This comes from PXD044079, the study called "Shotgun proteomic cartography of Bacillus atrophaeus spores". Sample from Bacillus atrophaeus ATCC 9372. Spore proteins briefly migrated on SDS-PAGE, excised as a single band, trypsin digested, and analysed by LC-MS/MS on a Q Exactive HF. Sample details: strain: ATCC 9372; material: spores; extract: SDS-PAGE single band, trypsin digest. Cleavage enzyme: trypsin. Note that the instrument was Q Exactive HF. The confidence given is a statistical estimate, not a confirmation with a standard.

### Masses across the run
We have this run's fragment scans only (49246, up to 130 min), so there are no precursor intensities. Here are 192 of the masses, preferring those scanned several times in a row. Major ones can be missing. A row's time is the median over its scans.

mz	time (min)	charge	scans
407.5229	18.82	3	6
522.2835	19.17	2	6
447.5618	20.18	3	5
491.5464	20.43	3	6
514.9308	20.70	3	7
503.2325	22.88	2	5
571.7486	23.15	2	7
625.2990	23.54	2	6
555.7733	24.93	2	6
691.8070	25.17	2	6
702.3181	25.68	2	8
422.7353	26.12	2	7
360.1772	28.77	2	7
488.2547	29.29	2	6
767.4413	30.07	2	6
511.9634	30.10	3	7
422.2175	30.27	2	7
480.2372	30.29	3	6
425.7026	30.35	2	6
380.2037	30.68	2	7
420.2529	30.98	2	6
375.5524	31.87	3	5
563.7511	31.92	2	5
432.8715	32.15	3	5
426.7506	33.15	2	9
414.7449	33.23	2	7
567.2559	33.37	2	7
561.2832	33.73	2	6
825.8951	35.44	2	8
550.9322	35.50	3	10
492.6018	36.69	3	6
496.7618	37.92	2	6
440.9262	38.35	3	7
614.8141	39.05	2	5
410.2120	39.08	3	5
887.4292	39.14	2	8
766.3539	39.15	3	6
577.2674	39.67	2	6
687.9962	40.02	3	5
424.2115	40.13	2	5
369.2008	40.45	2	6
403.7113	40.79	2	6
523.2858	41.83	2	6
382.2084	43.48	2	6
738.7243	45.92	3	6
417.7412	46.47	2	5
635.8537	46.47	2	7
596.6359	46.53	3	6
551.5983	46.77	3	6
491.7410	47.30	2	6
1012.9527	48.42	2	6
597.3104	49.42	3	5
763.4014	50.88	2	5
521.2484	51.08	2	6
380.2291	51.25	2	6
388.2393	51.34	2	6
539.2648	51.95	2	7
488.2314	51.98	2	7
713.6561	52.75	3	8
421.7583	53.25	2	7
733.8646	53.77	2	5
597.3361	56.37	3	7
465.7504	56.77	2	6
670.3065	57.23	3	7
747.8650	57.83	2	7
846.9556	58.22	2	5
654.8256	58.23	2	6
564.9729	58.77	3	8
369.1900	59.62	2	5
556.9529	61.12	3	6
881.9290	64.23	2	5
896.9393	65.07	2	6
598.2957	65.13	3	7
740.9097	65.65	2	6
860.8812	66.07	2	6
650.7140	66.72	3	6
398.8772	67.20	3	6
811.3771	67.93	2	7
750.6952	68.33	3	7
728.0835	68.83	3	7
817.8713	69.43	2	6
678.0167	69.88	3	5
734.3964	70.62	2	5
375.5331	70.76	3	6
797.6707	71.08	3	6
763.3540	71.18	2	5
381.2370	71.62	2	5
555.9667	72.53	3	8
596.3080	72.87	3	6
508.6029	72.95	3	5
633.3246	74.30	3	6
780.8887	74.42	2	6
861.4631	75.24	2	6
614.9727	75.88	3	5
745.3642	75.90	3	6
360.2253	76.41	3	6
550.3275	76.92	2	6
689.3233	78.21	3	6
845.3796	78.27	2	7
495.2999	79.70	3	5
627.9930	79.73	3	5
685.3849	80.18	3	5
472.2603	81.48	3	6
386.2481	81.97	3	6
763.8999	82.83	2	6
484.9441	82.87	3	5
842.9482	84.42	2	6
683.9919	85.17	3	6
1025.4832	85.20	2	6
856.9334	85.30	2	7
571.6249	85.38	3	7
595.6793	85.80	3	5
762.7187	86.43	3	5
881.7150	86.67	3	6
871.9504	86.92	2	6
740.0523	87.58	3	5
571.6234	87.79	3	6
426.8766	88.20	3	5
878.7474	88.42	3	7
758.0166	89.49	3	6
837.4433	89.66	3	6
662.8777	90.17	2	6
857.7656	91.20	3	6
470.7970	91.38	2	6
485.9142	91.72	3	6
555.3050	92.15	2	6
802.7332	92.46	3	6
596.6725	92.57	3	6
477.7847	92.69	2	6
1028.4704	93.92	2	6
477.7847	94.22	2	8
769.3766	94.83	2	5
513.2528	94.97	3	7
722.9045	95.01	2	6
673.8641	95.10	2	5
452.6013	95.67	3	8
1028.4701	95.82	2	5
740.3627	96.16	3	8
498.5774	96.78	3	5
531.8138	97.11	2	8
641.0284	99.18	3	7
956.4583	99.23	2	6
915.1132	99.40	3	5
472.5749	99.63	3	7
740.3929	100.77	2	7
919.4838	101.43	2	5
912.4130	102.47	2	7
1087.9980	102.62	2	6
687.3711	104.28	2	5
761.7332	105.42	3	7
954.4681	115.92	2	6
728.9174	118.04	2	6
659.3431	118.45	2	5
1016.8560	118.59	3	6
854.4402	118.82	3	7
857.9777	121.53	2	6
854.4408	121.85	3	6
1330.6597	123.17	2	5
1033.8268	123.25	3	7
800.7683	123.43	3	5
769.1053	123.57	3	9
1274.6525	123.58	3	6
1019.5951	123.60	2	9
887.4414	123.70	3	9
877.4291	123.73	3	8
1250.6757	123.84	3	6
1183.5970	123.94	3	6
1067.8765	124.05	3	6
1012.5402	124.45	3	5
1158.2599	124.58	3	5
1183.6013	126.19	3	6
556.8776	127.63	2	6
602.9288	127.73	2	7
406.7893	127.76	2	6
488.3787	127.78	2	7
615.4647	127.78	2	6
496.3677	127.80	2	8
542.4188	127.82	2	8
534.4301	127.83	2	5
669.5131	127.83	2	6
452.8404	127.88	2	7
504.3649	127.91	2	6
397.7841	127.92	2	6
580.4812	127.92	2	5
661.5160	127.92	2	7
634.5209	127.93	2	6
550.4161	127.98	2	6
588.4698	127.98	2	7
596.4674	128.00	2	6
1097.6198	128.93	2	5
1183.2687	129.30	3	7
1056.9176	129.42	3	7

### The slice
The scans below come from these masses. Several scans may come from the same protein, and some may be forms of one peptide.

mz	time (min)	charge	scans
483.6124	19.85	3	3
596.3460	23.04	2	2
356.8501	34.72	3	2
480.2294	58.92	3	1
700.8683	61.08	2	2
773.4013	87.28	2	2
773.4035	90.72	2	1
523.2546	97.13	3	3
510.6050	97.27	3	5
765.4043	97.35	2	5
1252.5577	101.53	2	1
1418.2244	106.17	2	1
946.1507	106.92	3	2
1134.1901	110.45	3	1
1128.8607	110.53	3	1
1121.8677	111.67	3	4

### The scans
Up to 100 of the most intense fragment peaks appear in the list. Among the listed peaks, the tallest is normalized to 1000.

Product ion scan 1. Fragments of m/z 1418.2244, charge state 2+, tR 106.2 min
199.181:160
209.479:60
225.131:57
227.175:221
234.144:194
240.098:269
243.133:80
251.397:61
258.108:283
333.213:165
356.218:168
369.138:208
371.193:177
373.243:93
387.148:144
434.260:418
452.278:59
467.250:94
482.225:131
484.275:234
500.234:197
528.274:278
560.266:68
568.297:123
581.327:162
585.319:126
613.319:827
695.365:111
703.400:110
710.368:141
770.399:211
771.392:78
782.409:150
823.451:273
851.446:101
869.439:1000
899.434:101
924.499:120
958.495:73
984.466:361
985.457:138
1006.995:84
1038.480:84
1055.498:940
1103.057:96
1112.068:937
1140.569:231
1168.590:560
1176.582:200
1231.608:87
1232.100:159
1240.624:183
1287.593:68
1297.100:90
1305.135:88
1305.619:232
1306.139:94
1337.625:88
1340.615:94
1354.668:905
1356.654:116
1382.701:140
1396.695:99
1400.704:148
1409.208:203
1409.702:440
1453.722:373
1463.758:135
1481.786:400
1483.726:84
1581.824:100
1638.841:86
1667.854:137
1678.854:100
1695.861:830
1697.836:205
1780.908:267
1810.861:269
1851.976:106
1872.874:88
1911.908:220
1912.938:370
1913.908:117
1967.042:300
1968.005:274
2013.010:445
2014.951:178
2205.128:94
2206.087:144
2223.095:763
Candidate sequences:
1. LLEQEPITTDGGKVWIADSSNFTVSK - 99%
From: Oxalate decarboxylase (BATR1942_14555, A0ABN3ZFJ5)
Assignments: a2 199.181, b2 227.175, y2 234.144, EQ-H2O internal 240.098, LE internal 243.133, EQ internal 258.108, y3 333.213, b3 356.218, EQE-H2O internal 369.138, LEQ internal 371.193, EQE internal 387.148, y4 434.260, b4-NH3 467.250, b4 484.275, LEQE internal 500.234, y5 581.327, a5 585.319, b5 613.319, y6 695.365, b6 710.368, y7 782.409, b7 823.451, y8 869.439, b8 924.499, y9 984.466, y19²⁺ 1006.995, y10-NH3 1038.480, y10 1055.498, y21-H2O²⁺ 1103.057, y21²⁺ 1112.068, b10 1140.569, y11 1168.590, y22²⁺ 1176.582, y23-H2O²⁺ 1231.608, y23-NH3²⁺ 1232.100, y23²⁺ 1240.624, y24²⁺ 1305.135, y12-NH3 1337.625, y12 1354.668, b13 1382.701, parent-H2O²⁺ 1409.208, parent-NH3²⁺ 1409.702, y13 1453.722, b14-H2O 1463.758, b14 1481.786, y14 1581.824, y15 1638.841, b15 1667.854, y16-NH3 1678.854, y16 1695.861, y17 1810.861, b17 1851.976, y18 1911.908, y19 2013.010, y21-H2O 2205.128, y21-NH3 2206.087, y21 2223.095

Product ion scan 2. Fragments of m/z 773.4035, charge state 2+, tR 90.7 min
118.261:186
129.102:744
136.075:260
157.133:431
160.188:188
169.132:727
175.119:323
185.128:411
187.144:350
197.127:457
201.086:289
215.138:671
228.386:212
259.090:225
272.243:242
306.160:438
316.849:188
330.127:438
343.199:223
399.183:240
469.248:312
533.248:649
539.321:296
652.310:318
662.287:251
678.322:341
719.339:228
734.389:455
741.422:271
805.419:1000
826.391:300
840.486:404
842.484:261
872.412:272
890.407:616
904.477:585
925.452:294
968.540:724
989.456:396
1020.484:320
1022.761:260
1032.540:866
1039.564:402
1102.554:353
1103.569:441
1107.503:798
Candidate sequences:
1. TIASALVEVEPGGM[Oxidation]R - 70%
2. TIASALVEVEP[Oxidation]GGMR - 5%
3. something unlisted - 25%
From: Oxalate decarboxylase (BATR1942_14555, A0ABN3ZFJ5), if the peptide is right
Assignments (top candidate): y1 175.119, a2 187.144, b2-H2O 197.127, b2 215.138, IASA internal 343.199, y5-CH4SO 469.248, y5 533.248, b6-H2O 539.321, y6 662.287, y8 890.407, y9 989.456, y10 1102.554

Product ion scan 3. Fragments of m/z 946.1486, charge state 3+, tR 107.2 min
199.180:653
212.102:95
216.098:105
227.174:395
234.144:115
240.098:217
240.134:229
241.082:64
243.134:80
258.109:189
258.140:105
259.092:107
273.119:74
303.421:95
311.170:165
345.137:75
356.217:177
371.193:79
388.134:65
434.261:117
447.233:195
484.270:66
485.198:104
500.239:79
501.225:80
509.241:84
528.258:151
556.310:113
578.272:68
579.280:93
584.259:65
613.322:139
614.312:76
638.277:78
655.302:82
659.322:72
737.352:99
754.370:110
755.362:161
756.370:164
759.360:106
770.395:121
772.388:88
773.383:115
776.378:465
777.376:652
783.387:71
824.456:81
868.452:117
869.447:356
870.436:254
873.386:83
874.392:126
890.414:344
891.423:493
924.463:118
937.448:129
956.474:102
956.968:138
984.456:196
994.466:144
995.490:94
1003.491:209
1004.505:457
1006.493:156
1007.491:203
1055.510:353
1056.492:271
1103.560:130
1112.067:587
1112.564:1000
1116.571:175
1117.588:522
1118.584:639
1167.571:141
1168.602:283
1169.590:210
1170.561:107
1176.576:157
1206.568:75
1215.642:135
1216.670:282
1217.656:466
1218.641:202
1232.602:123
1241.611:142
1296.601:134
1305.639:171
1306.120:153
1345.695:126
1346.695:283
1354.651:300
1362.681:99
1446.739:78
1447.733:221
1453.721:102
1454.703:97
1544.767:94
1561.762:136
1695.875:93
Candidate sequences:
1. LLEQEPITTDGGKVWIADSSNFTVSK isolated at M+1 - 30%
2. something unlisted - 70%
From: Oxalate decarboxylase (BATR1942_14555, A0ABN3ZFJ5), if the peptide is right
Assignments: a2 199.180, b2 227.174, y2 234.144, b3 356.217, LEQ internal 371.193, y4 434.261, b4 484.270, y10²⁺ 528.258, b5 613.322, y8 869.447, y18²⁺ 956.474, y18²⁺ isotope 956.968, y9 984.456, y10 1055.510, y21-NH3²⁺ 1103.560, y21²⁺ 1112.067, y21²⁺ isotope 1112.564, y22-H2O²⁺ 1167.571, y11 1168.602, y22²⁺ 1176.576, y24-NH3²⁺ 1296.601, y12 1354.651, y13 1453.721, y16 1695.875

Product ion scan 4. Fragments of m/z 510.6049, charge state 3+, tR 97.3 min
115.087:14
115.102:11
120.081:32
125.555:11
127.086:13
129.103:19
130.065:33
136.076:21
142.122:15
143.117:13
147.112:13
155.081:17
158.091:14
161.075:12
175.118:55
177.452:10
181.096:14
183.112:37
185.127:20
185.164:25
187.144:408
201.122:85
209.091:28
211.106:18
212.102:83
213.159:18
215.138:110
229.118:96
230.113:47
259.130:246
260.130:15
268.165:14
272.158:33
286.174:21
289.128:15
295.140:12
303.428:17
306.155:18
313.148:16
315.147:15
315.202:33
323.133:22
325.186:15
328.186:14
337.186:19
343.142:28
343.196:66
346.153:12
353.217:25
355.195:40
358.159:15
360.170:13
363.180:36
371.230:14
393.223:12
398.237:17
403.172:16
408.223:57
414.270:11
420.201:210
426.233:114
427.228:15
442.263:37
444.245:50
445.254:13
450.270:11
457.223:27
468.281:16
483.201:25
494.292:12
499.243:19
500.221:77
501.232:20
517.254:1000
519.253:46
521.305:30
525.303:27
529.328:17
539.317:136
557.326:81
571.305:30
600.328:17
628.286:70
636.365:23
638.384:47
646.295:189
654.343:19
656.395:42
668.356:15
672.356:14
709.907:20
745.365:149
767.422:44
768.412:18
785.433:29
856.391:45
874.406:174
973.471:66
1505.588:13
Candidate sequences:
1. TIASALVEVEPGGMR - 99%
From: Oxalate decarboxylase (BATR1942_14555, A0ABN3ZFJ5)
Assignments: PG-CO internal 127.086, PG internal 155.081, y1-NH3 158.091, y1 175.118, IA internal 185.127, LV-CO internal 185.164, a2 187.144, VE-CO internal 201.122, VE-H2O internal 211.106, PGG internal 212.102, LV internal 213.159, b2 215.138, VE internal 229.118, ASA internal 230.113, y5²⁺ 259.130, b3-H2O 268.165, IAS internal 272.158, b3 286.174, y2 306.155, VEV internal 328.186, PGGM internal 343.142, IASA internal 343.196, y3-NH3 346.153, b4-H2O 355.195, EVE internal 358.159, y3 363.180, SALV internal 371.230, y4-NH3 403.172, y4 420.201, b5-H2O 426.233, b5 444.245, y5 517.254, a6 529.328, b6-H2O 539.317, b6 557.326, y6-H2O 628.286, b7-H2O 638.384, y6 646.295, b7 656.395, y7 745.365, b8-H2O 767.422, b8 785.433, y8-H2O 856.391, y8 874.406, y9 973.471

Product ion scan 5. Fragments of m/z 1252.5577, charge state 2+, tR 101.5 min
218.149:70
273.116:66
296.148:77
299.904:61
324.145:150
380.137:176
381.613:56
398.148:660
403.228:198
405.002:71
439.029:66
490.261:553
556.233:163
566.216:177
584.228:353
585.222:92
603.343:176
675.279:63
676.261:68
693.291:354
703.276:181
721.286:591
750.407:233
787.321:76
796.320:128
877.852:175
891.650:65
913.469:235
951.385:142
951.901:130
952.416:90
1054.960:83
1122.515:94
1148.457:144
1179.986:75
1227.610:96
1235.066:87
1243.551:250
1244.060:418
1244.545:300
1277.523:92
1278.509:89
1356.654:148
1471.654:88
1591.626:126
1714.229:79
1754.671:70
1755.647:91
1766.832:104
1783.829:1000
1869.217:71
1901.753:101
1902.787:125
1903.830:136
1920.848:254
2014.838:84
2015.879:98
Candidate sequences:
1. EMHWHPNTDEWQYFISGQAK - 99%
From: Oxalate decarboxylase (BATR1942_14555, A0ABN3ZFJ5)
Assignments: y2 218.149, SGQ internal 273.116, HW-CO internal 296.148, HW internal 324.145, b3-H2O 380.137, b3 398.148, y4 403.228, y5 490.261, a4 556.233, b4-H2O 566.216, b4 584.228, y6 603.343, a5 693.291, b5-H2O 703.276, b5 721.286, y7 750.407, b12-H2O²⁺ 787.321, b12²⁺ 796.320, b13²⁺ 877.852, y8 913.469, b14²⁺ 951.385, y18²⁺ 1122.515, b9 1148.457, y10 1227.610, parent-H2O²⁺ 1243.551, parent-H2O²⁺ isotope 1244.060, y11 1356.654, b12 1591.626, y15 1783.829, b14 1901.753, y16-NH3 1903.830, b15 2014.838

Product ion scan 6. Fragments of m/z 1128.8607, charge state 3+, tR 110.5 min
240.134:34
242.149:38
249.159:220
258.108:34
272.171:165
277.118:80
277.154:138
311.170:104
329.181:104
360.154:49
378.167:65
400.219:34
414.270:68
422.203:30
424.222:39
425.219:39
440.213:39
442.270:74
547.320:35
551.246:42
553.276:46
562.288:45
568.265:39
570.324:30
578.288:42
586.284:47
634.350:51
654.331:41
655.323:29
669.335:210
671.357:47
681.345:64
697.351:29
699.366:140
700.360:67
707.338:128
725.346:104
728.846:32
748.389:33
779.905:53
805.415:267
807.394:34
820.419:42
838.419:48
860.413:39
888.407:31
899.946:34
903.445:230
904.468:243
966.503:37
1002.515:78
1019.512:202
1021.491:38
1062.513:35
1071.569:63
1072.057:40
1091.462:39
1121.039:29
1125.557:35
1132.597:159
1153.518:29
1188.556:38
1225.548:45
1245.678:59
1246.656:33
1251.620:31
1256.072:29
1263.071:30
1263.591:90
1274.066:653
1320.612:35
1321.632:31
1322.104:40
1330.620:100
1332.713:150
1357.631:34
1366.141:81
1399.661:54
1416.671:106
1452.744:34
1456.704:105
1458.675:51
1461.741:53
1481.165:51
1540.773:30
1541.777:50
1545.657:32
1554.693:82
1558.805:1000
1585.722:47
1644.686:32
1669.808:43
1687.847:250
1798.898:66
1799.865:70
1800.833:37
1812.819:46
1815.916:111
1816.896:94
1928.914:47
Candidate sequences:
1. YIFETALPGSLENDQVEGPNGEVPHPFSYR, carrying a sodium ion in place of a proton (+21.982 Da) at an undetermined site - 90%
From: Oxalate decarboxylase (BATR1942_14555, A0ABN3ZFJ5)
Assignments: a2 249.159, b2 277.154, FET-H2O internal 360.154, FET internal 378.167, b3 424.222, y3 425.219, b4 553.276, y10-NH3²⁺ 586.284, y5 669.335, a6 697.351, b6-H2O 707.338, b6 725.346, y13²⁺ 728.846, b7-H2O 820.419, b7 838.419, y7 903.445, y8 1002.515, y18²⁺ 1021.491, y20²⁺ 1153.518, y10 1188.556, y22²⁺ 1225.548, y23²⁺ 1274.066, y24-H2O²⁺ 1321.632, y24-NH3²⁺ 1322.104, y24²⁺ 1330.620, y25-NH3²⁺ 1357.631, y25²⁺ 1366.141, y12 1399.661, y26²⁺ 1416.671, y13 1456.704, y27²⁺ 1481.165, y28²⁺ 1554.693, y14 1585.722, b16 1799.865, b17 1928.914

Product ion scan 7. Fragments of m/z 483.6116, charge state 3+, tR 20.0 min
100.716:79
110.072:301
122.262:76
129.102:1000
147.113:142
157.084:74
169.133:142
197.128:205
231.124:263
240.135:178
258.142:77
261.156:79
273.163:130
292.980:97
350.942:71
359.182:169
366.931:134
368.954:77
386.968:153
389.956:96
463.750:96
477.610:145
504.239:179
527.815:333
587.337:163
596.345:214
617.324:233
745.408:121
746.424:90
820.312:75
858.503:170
Candidate sequences:
1. EKHPVIKIDQNK - 99%
From: Oxalate decarboxylase (BATR1942_14555, A0ABN3ZFJ5)
Assignments: Imm-H 110.072, y1-H2O 129.102, y1 147.113, PV-CO internal 169.133, PV internal 197.128, b2-H2O 240.135, b2 258.142, y2 261.156, parent-H2O³⁺ 477.610, y4 504.239, y9²⁺ 527.815, y10-H2O²⁺ 587.337, y10²⁺ 596.345, y5 617.324, y6 745.408, y7 858.503

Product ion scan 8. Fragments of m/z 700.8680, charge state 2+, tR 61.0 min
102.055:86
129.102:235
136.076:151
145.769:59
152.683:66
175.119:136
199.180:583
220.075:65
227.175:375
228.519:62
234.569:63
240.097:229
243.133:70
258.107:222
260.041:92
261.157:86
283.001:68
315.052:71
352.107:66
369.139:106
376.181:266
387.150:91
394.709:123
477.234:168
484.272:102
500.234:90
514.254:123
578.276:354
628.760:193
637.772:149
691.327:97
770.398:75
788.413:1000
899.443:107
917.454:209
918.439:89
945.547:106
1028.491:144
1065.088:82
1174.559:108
Against scan 1, the neutral mass is about 1434.71 Da lighter. The peaks in common include that scan's b2 and b4. Moved by the same mass, divided by the ion's charge: that scan's y21²⁺ to 394.709 (y8²⁺ here).
Candidate sequences:
1. LLEQEPITTDGGK - 99%
From: Oxalate decarboxylase (BATR1942_14555, A0ABN3ZFJ5)
Assignments: Imm-E 102.055, y1-H2O 129.102, a2 199.180, b2 227.175, EQ-H2O internal 240.097, LE internal 243.133, EQ internal 258.107, y3 261.157, EQE-H2O internal 369.139, y4 376.181, EQE internal 387.150, y8²⁺ 394.709, y5 477.234, b4 484.272, LEQE internal 500.234, y10-H2O²⁺ 514.254, y6 578.276, y8-H2O 770.398, y8 788.413, y9-H2O 899.443, y9 917.454, y10-NH3 1028.491, y11 1174.559

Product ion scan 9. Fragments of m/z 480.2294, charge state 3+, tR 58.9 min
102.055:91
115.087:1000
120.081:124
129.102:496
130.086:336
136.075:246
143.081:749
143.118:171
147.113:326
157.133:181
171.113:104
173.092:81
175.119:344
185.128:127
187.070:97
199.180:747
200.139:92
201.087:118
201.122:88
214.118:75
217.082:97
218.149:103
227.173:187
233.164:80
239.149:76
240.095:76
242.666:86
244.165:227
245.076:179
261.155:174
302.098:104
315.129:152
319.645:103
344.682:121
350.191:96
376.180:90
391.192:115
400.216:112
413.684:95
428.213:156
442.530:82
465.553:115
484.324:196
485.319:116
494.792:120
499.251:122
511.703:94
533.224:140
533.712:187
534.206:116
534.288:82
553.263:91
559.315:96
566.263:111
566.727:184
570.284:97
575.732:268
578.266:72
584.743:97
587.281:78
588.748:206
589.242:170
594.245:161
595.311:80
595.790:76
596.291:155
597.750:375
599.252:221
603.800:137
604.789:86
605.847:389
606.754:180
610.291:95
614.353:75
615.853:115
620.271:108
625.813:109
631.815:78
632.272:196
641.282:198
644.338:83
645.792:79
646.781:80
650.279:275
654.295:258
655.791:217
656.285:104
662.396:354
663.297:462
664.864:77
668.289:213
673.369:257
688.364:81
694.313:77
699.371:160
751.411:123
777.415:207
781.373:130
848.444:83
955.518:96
Candidate sequences:
1. LLEQEPITTDGGK with a calcium ion in place of two protons (+37.947 Da) (unlocalised) - 40%
2. something unlisted - 60%
From: Oxalate decarboxylase (BATR1942_14555, A0ABN3ZFJ5), if the peptide is right
Assignments: Imm-E 102.055, y1-H2O 129.102, y1-NH3 130.086, y1 147.113, a2 199.180, b2 227.173, y3 261.155, y4 376.180, y12³⁺ 442.530, y10-H2O²⁺ 533.224, y11-H2O²⁺ 597.750, y11²⁺ 606.754, y12-H2O²⁺ 654.295, y12²⁺ 663.297

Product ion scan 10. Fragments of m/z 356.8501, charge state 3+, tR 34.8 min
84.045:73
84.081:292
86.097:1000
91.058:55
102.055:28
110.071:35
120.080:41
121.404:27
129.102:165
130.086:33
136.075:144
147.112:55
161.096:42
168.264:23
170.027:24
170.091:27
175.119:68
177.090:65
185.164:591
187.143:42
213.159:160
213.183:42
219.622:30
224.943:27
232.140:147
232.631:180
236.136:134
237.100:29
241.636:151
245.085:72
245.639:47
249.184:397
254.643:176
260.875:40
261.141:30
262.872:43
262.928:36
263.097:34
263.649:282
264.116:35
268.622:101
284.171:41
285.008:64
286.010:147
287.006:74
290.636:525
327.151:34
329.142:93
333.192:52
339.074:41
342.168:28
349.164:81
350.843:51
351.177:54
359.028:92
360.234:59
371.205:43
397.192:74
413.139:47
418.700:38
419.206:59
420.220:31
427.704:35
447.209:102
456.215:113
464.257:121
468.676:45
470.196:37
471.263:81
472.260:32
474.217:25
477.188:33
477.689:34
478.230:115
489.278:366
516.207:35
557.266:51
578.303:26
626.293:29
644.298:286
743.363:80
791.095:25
Candidate sequences:
1. ITLVDEKGR and a calcium ion in place of two protons (+37.947 Da), position not fixed by the fragments - 90%
From: Oxalate decarboxylase (BATR1942_14555, A0ABN3ZFJ5)
Assignments: Imm-E-H2O 84.045, Imm-K-NH3 84.081, Imm-L/I 86.097, Imm-E 102.055, y1 175.119, a2 187.143, y2 232.140, y4-H2O²⁺ 236.136, parent-H2O³⁺ 350.843, parent-NH3³⁺ 351.177, y3 360.234, y7-H2O²⁺ 418.700, b7²⁺ 419.206, y7²⁺ 427.704, y4-H2O 471.263, y8²⁺ 478.230, y4 489.278

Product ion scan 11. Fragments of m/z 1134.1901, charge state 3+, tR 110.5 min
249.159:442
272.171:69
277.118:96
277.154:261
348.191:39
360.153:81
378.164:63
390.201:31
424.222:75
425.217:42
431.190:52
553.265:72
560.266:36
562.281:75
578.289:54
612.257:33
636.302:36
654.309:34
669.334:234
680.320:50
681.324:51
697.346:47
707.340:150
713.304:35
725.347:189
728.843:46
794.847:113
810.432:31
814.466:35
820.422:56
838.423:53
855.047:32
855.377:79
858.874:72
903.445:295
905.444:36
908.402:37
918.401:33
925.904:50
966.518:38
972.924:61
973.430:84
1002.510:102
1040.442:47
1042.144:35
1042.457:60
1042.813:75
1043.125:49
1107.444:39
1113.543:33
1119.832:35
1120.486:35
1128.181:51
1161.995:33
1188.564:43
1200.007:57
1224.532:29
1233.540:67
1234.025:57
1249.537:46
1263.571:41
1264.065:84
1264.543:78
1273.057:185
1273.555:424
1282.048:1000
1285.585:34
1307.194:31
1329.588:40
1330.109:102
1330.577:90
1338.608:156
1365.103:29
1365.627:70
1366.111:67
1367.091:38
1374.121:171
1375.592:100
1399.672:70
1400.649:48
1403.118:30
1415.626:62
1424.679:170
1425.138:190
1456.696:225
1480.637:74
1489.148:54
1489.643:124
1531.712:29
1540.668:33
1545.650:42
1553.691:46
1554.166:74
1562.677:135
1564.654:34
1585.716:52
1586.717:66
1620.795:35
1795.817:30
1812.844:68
Relative to scan 6, the neutral mass is about 15.99 Da heavier. The peaks in common include scan 6's y5, y7, y8, y10, y12, y13, y13²⁺ and y14. Shifted by that mass, divided by the ion's charge: that scan's y22²⁺ to 1233.540, y23²⁺ to 1282.048, y24²⁺ to 1338.608, y25²⁺ to 1374.121, y27²⁺ to 1489.148.
Candidate sequences:
1. YIFETALPGSLENDQVEGPNGEVPHPFSYR + a potassium ion in place of a proton (+37.956 Da) (site open) - 90%
From: Oxalate decarboxylase (BATR1942_14555, A0ABN3ZFJ5)
Assignments: a2 249.159, FE internal 277.118, b2 277.154, FET-H2O internal 360.153, FET internal 378.164, IFE internal 390.201, b3 424.222, y3 425.217, b4 553.265, b5-H2O 636.302, b5 654.309, y5 669.334, b6-H2O 707.340, b6 725.347, y13²⁺ 728.843, a7 810.432, b7-H2O 820.422, b7 838.423, y7 903.445, y8 1002.510, y18²⁺ 1040.442, y9-H2O 1113.543, parent-H2O³⁺ 1128.181, y10 1188.564, y22-H2O²⁺ 1224.532, y22²⁺ 1233.540, y23-H2O²⁺ 1273.057, y23-NH3²⁺ 1273.555, y23²⁺ 1282.048, y11-NH3 1285.585, y24-H2O²⁺ 1329.588, y24-NH3²⁺ 1330.109, y24²⁺ 1338.608, y25-H2O²⁺ 1365.103, y25-NH3²⁺ 1365.627, y25²⁺ 1374.121, y12 1399.672, y26-H2O²⁺ 1415.626, y13 1456.696, y27-NH3²⁺ 1480.637, y27²⁺ 1489.148, y27²⁺ isotope 1489.643, y28-H2O²⁺ 1553.691, y28-NH3²⁺ 1554.166, y28²⁺ 1562.677, y14 1585.716, y14 isotope 1586.717, y16-NH3 1795.817, y16 1812.844

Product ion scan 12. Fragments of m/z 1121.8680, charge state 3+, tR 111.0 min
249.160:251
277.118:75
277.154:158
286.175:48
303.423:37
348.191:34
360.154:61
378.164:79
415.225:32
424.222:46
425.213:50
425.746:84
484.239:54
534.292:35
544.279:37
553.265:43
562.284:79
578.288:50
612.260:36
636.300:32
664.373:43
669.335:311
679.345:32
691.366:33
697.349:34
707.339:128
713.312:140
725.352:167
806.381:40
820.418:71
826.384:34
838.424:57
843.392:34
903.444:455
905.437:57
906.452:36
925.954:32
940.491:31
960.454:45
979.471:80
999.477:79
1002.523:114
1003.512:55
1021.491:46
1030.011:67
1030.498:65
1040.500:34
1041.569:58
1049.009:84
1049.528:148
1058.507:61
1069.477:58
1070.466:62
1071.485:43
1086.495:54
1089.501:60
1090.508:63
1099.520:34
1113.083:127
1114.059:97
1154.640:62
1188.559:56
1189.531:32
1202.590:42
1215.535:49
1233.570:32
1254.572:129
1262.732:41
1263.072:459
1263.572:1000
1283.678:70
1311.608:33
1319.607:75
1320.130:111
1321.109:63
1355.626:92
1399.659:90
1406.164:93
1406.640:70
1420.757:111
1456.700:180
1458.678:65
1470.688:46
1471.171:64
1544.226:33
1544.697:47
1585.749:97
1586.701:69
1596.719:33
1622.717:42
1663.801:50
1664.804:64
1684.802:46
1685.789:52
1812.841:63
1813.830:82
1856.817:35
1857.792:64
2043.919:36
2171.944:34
Compared with scan 6, the neutral mass is about 20.98 Da lighter. The peaks in common include scan 6's y3, y5, y7, y8, y10, y12, y13 and y14. Moved by the same mass, divided by the ion's charge: scan 6's y23²⁺ to 1263.572, y24²⁺ to 1320.130, y25²⁺ to 1355.626, y26²⁺ to 1406.164, y27²⁺ to 1470.688.
Candidate sequences:
1. YIFETALPGSLEN[Deamidated]DQVEGPNGEVPHPFSYR - 55%
2. YIFETALPGSLENDQ[Deamidated]VEGPNGEVPHPFSYR - 30%
3. something unlisted - 15%
From: Oxalate decarboxylase (BATR1942_14555, A0ABN3ZFJ5)
Assignments (top candidate): a2 249.160, FE internal 277.118, b2 277.154, TAL internal 286.175, FET-H2O internal 360.154, FET internal 378.164, b3 424.222, y3 425.213, PGSLE internal 484.239, b4 553.265, b5-H2O 636.300, y5 669.335, b6-H2O 707.339, b6 725.352, y6 806.381, b7-H2O 820.418, b7 838.424, y7 903.444, y8 1002.523, y19²⁺ 1086.495, y10 1188.559, y23-H2O²⁺ 1254.572, y23²⁺ 1263.572, y24-NH3²⁺ 1311.608, y24²⁺ 1320.130, y25²⁺ 1355.626, y12 1399.659, y26²⁺ 1406.164, y13 1456.700, y27²⁺ 1470.688, y28²⁺ 1544.226, y14 1585.749, b29-NH3²⁺ 1586.701, y15 1684.802, y16 1812.841, y16 isotope 1813.830, b19-H2O 2043.919, y19 2171.944

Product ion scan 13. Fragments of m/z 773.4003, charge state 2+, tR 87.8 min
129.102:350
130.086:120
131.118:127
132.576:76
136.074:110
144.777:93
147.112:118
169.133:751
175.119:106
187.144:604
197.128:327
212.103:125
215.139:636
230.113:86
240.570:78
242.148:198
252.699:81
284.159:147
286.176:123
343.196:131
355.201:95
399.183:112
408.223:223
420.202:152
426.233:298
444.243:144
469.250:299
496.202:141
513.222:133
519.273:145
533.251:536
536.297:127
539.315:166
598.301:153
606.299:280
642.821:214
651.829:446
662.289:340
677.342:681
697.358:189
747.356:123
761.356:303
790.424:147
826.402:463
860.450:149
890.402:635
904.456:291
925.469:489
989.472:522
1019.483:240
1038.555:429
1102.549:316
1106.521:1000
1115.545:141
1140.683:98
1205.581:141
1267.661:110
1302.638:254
Compared with scan 4, the neutral mass is about 15.99 Da heavier. Shared peaks include scan 4's b2, b3, b5 and y1. Shifted by that mass: scan 4's y5 to 533.251, y6 to 662.289, y7 to 761.356, y8 to 890.402, y9 to 989.472.
Candidate sequences:
1. TIASALVEVEPGGM[Oxidation]R - 98%
From: Oxalate decarboxylase (BATR1942_14555, A0ABN3ZFJ5)
Assignments: y1 175.119, a2 187.144, b2-H2O 197.128, PGG internal 212.103, b2 215.139, ASA internal 230.113, b3 286.176, IASA internal 343.196, b4-H2O 355.201, b5-H2O 426.233, b5 444.243, y5-CH4SO 469.250, y5 533.251, b6-H2O 539.315, y6 662.289, y7-CH4SO 697.358, y7 761.356, y8-CH4SO 826.402, y8 890.402, y9-CH4SO 925.469, y9 989.472, y10-CH4SO 1038.555, y10 1102.549, y13-CH4SO 1267.661
Probably co-isolated: ELPVSDNIASVNMR [z=2] - y3 420.202, y4 519.273, y5 606.299, y6 677.342, y7 790.424, y10 1106.521, y12 1302.638

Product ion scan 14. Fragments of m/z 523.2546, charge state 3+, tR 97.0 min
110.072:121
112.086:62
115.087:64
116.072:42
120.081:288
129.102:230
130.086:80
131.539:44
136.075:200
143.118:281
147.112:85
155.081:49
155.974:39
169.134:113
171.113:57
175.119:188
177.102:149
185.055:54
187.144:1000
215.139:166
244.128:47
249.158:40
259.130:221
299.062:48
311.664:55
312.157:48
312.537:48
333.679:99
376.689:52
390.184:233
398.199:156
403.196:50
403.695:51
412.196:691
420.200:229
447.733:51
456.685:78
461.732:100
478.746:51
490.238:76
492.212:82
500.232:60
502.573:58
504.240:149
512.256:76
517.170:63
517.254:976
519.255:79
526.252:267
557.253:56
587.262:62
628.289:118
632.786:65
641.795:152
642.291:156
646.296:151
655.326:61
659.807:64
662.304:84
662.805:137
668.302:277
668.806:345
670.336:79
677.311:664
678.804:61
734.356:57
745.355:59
Against scan 4, this peptide measures about 37.95 Da heavier. The peaks in common include that scan's b2, y1, y4, y5, y5²⁺, y6 and y7.
Candidate sequences:
1. TIASALVEVEPGGMR, carrying a calcium ion in place of two protons (+37.947 Da) at an undetermined site - 90%
From: Oxalate decarboxylase (BATR1942_14555, A0ABN3ZFJ5)
Assignments: Imm-R-NH3 112.086, PG internal 155.081, y1 175.119, a2 187.144, b2 215.139, y5²⁺ 259.130, y4 420.200, y8²⁺ 456.685, y5-NH3 500.232, y5 517.254, y6-H2O 628.289, y12-H2O²⁺ 632.786, y12²⁺ 641.795, y12²⁺ isotope 642.291, y6 646.296, y13-H2O²⁺ 668.302, y13-NH3²⁺ 668.806, y13²⁺ 677.311, y7 745.355

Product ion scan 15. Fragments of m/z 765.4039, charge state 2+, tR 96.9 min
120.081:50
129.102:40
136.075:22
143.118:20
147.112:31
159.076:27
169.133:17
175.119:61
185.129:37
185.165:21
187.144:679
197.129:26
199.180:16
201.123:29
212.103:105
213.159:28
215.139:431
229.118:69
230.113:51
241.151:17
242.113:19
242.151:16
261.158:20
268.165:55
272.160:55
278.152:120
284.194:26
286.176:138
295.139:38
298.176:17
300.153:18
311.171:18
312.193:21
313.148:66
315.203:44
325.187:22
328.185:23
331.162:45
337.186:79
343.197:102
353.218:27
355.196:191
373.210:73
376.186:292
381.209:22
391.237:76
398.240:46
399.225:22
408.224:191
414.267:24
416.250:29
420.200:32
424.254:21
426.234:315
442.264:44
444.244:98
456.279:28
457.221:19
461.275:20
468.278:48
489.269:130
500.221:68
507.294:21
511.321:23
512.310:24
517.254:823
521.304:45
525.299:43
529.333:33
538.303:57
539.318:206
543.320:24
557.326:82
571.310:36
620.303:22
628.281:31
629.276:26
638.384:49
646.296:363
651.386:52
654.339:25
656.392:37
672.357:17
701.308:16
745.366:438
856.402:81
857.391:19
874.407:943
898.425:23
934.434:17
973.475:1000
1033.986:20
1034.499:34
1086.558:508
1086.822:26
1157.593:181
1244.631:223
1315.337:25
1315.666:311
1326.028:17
Same neutral mass as scan 4, in a different charge state and at about the same time. Recurring here: that scan's b7, y1, y4, y5, y6, y7, y8 and y9.
Candidate sequences:
1. TIASALVEVEPGGMR - 99%
From: Oxalate decarboxylase (BATR1942_14555, A0ABN3ZFJ5)
Assignments: AS internal 159.076, y1 175.119, IA internal 185.129, LV-CO internal 185.165, a2 187.144, b2-H2O 197.129, VE-CO internal 201.123, PGG internal 212.103, LV internal 213.159, b2 215.139, VE internal 229.118, ASA internal 230.113, b3-H2O 268.165, IAS internal 272.160, ALV internal 284.194, b3 286.176, VEV internal 328.185, IASA internal 343.197, b4-H2O 355.196, b4 373.210, a5 416.250, y4 420.200, b5-H2O 426.234, b5 444.244, y5 517.254, a6 529.333, b6-H2O 539.318, b6 557.326, y6-H2O 628.281, y6-NH3 629.276, b7-H2O 638.384, y6 646.296, b7 656.392, y7 745.366, y8-H2O 856.402, y8 874.407, y9 973.475, y10 1086.558, y11 1157.593, y12 1244.631, y13 1315.666

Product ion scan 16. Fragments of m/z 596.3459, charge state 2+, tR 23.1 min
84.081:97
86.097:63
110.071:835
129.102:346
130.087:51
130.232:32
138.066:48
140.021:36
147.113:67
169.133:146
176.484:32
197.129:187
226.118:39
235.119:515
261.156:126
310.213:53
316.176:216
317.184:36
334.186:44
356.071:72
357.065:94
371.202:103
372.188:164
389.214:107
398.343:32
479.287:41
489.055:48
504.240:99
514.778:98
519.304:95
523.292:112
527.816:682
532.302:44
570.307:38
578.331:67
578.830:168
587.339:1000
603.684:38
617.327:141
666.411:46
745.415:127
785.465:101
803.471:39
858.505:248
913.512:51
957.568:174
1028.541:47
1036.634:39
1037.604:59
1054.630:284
Compared with scan 7, the neutral mass is about 257.14 Da lighter. Recurring here: that scan's y1, y2, y4, y5, y6, y7 and y9²⁺.
Candidate sequences:
1. HPVIKIDQNK - 99%
From: Oxalate decarboxylase (BATR1942_14555, A0ABN3ZFJ5)
Assignments: Imm-K-NH3 84.081, Imm-L/I 86.097, Imm-H 110.071, y1-H2O 129.102, y1-NH3 130.087, y1 147.113, PV-CO internal 169.133, PV internal 197.129, b2 235.119, y2 261.156, PVI internal 310.213, b3-H2O 316.176, b3 334.186, y3-H2O 371.202, y3-NH3 372.188, y3 389.214, y8²⁺ 479.287, y4 504.240, b9-NH3²⁺ 514.778, y9-NH3²⁺ 519.304, b9²⁺ 523.292, y9²⁺ 527.816, parent-H2O²⁺ 587.339, y5 617.327, y6 745.415, b7-H2O 785.465, b7 803.471, y7 858.505, y8 957.568, b9-NH3 1028.541, y9-NH3 1037.604, y9 1054.630

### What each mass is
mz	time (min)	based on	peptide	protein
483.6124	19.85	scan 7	EKHPVIKIDQNK	Oxalate decarboxylase (A0ABN3ZFJ5)
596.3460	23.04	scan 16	HPVIKIDQNK	Oxalate decarboxylase (A0ABN3ZFJ5)
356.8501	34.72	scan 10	ITLVDEKGR and a calcium ion in place of two protons (+37.947 Da), position not fixed by the fragments	Oxalate decarboxylase (A0ABN3ZFJ5)
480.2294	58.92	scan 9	LLEQEPITTDGGK with a calcium ion in place of two protons (+37.947 Da); the site is not settled (only a guess)	Oxalate decarboxylase (A0ABN3ZFJ5), if the peptide is right
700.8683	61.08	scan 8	LLEQEPITTDGGK	Oxalate decarboxylase (A0ABN3ZFJ5)
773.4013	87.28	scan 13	TIASALVEVEPGGM[Oxidation]R	Oxalate decarboxylase (A0ABN3ZFJ5)
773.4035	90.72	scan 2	TIASALVEVEPGGM[Oxidation]R (uncertain)	Oxalate decarboxylase (A0ABN3ZFJ5), if the peptide is right
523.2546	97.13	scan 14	TIASALVEVEPGGMR with a calcium ion in place of two protons (+37.947 Da); the site is not settled	Oxalate decarboxylase (A0ABN3ZFJ5)
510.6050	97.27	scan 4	TIASALVEVEPGGMR	Oxalate decarboxylase (A0ABN3ZFJ5)
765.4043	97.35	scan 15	TIASALVEVEPGGMR	Oxalate decarboxylase (A0ABN3ZFJ5)
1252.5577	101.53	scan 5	EMHWHPNTDEWQYFISGQAK	Oxalate decarboxylase (A0ABN3ZFJ5)
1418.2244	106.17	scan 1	LLEQEPITTDGGKVWIADSSNFTVSK	Oxalate decarboxylase (A0ABN3ZFJ5)
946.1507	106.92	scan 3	LLEQEPITTDGGKVWIADSSNFTVSK isolated at M+1 (only a guess)	Oxalate decarboxylase (A0ABN3ZFJ5), if the peptide is right
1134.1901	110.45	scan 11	YIFETALPGSLENDQVEGPNGEVPHPFSYR with a potassium ion in place of a proton (+37.956 Da) (unlocalised)	Oxalate decarboxylase (A0ABN3ZFJ5)
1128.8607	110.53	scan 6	YIFETALPGSLENDQVEGPNGEVPHPFSYR and a sodium ion in place of a proton (+21.982 Da), position not fixed by the fragments	Oxalate decarboxylase (A0ABN3ZFJ5)
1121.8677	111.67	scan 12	YIFETALPGSLEN[Deamidated]DQVEGPNGEVPHPFSYR (site uncertain)	Oxalate decarboxylase (A0ABN3ZFJ5)

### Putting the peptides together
- Scans 1, 4, 5, 6, 7, 8, 10, 11, 12, 13, 14, 15 and 16: 8 peptides of Oxalate decarboxylase (BATR1942_14555, A0ABN3ZFJ5). These scans cover residues 112-120, 200-290 and 374-385 of its 385 residues. Scans 2, 3 and 9 may belong here too.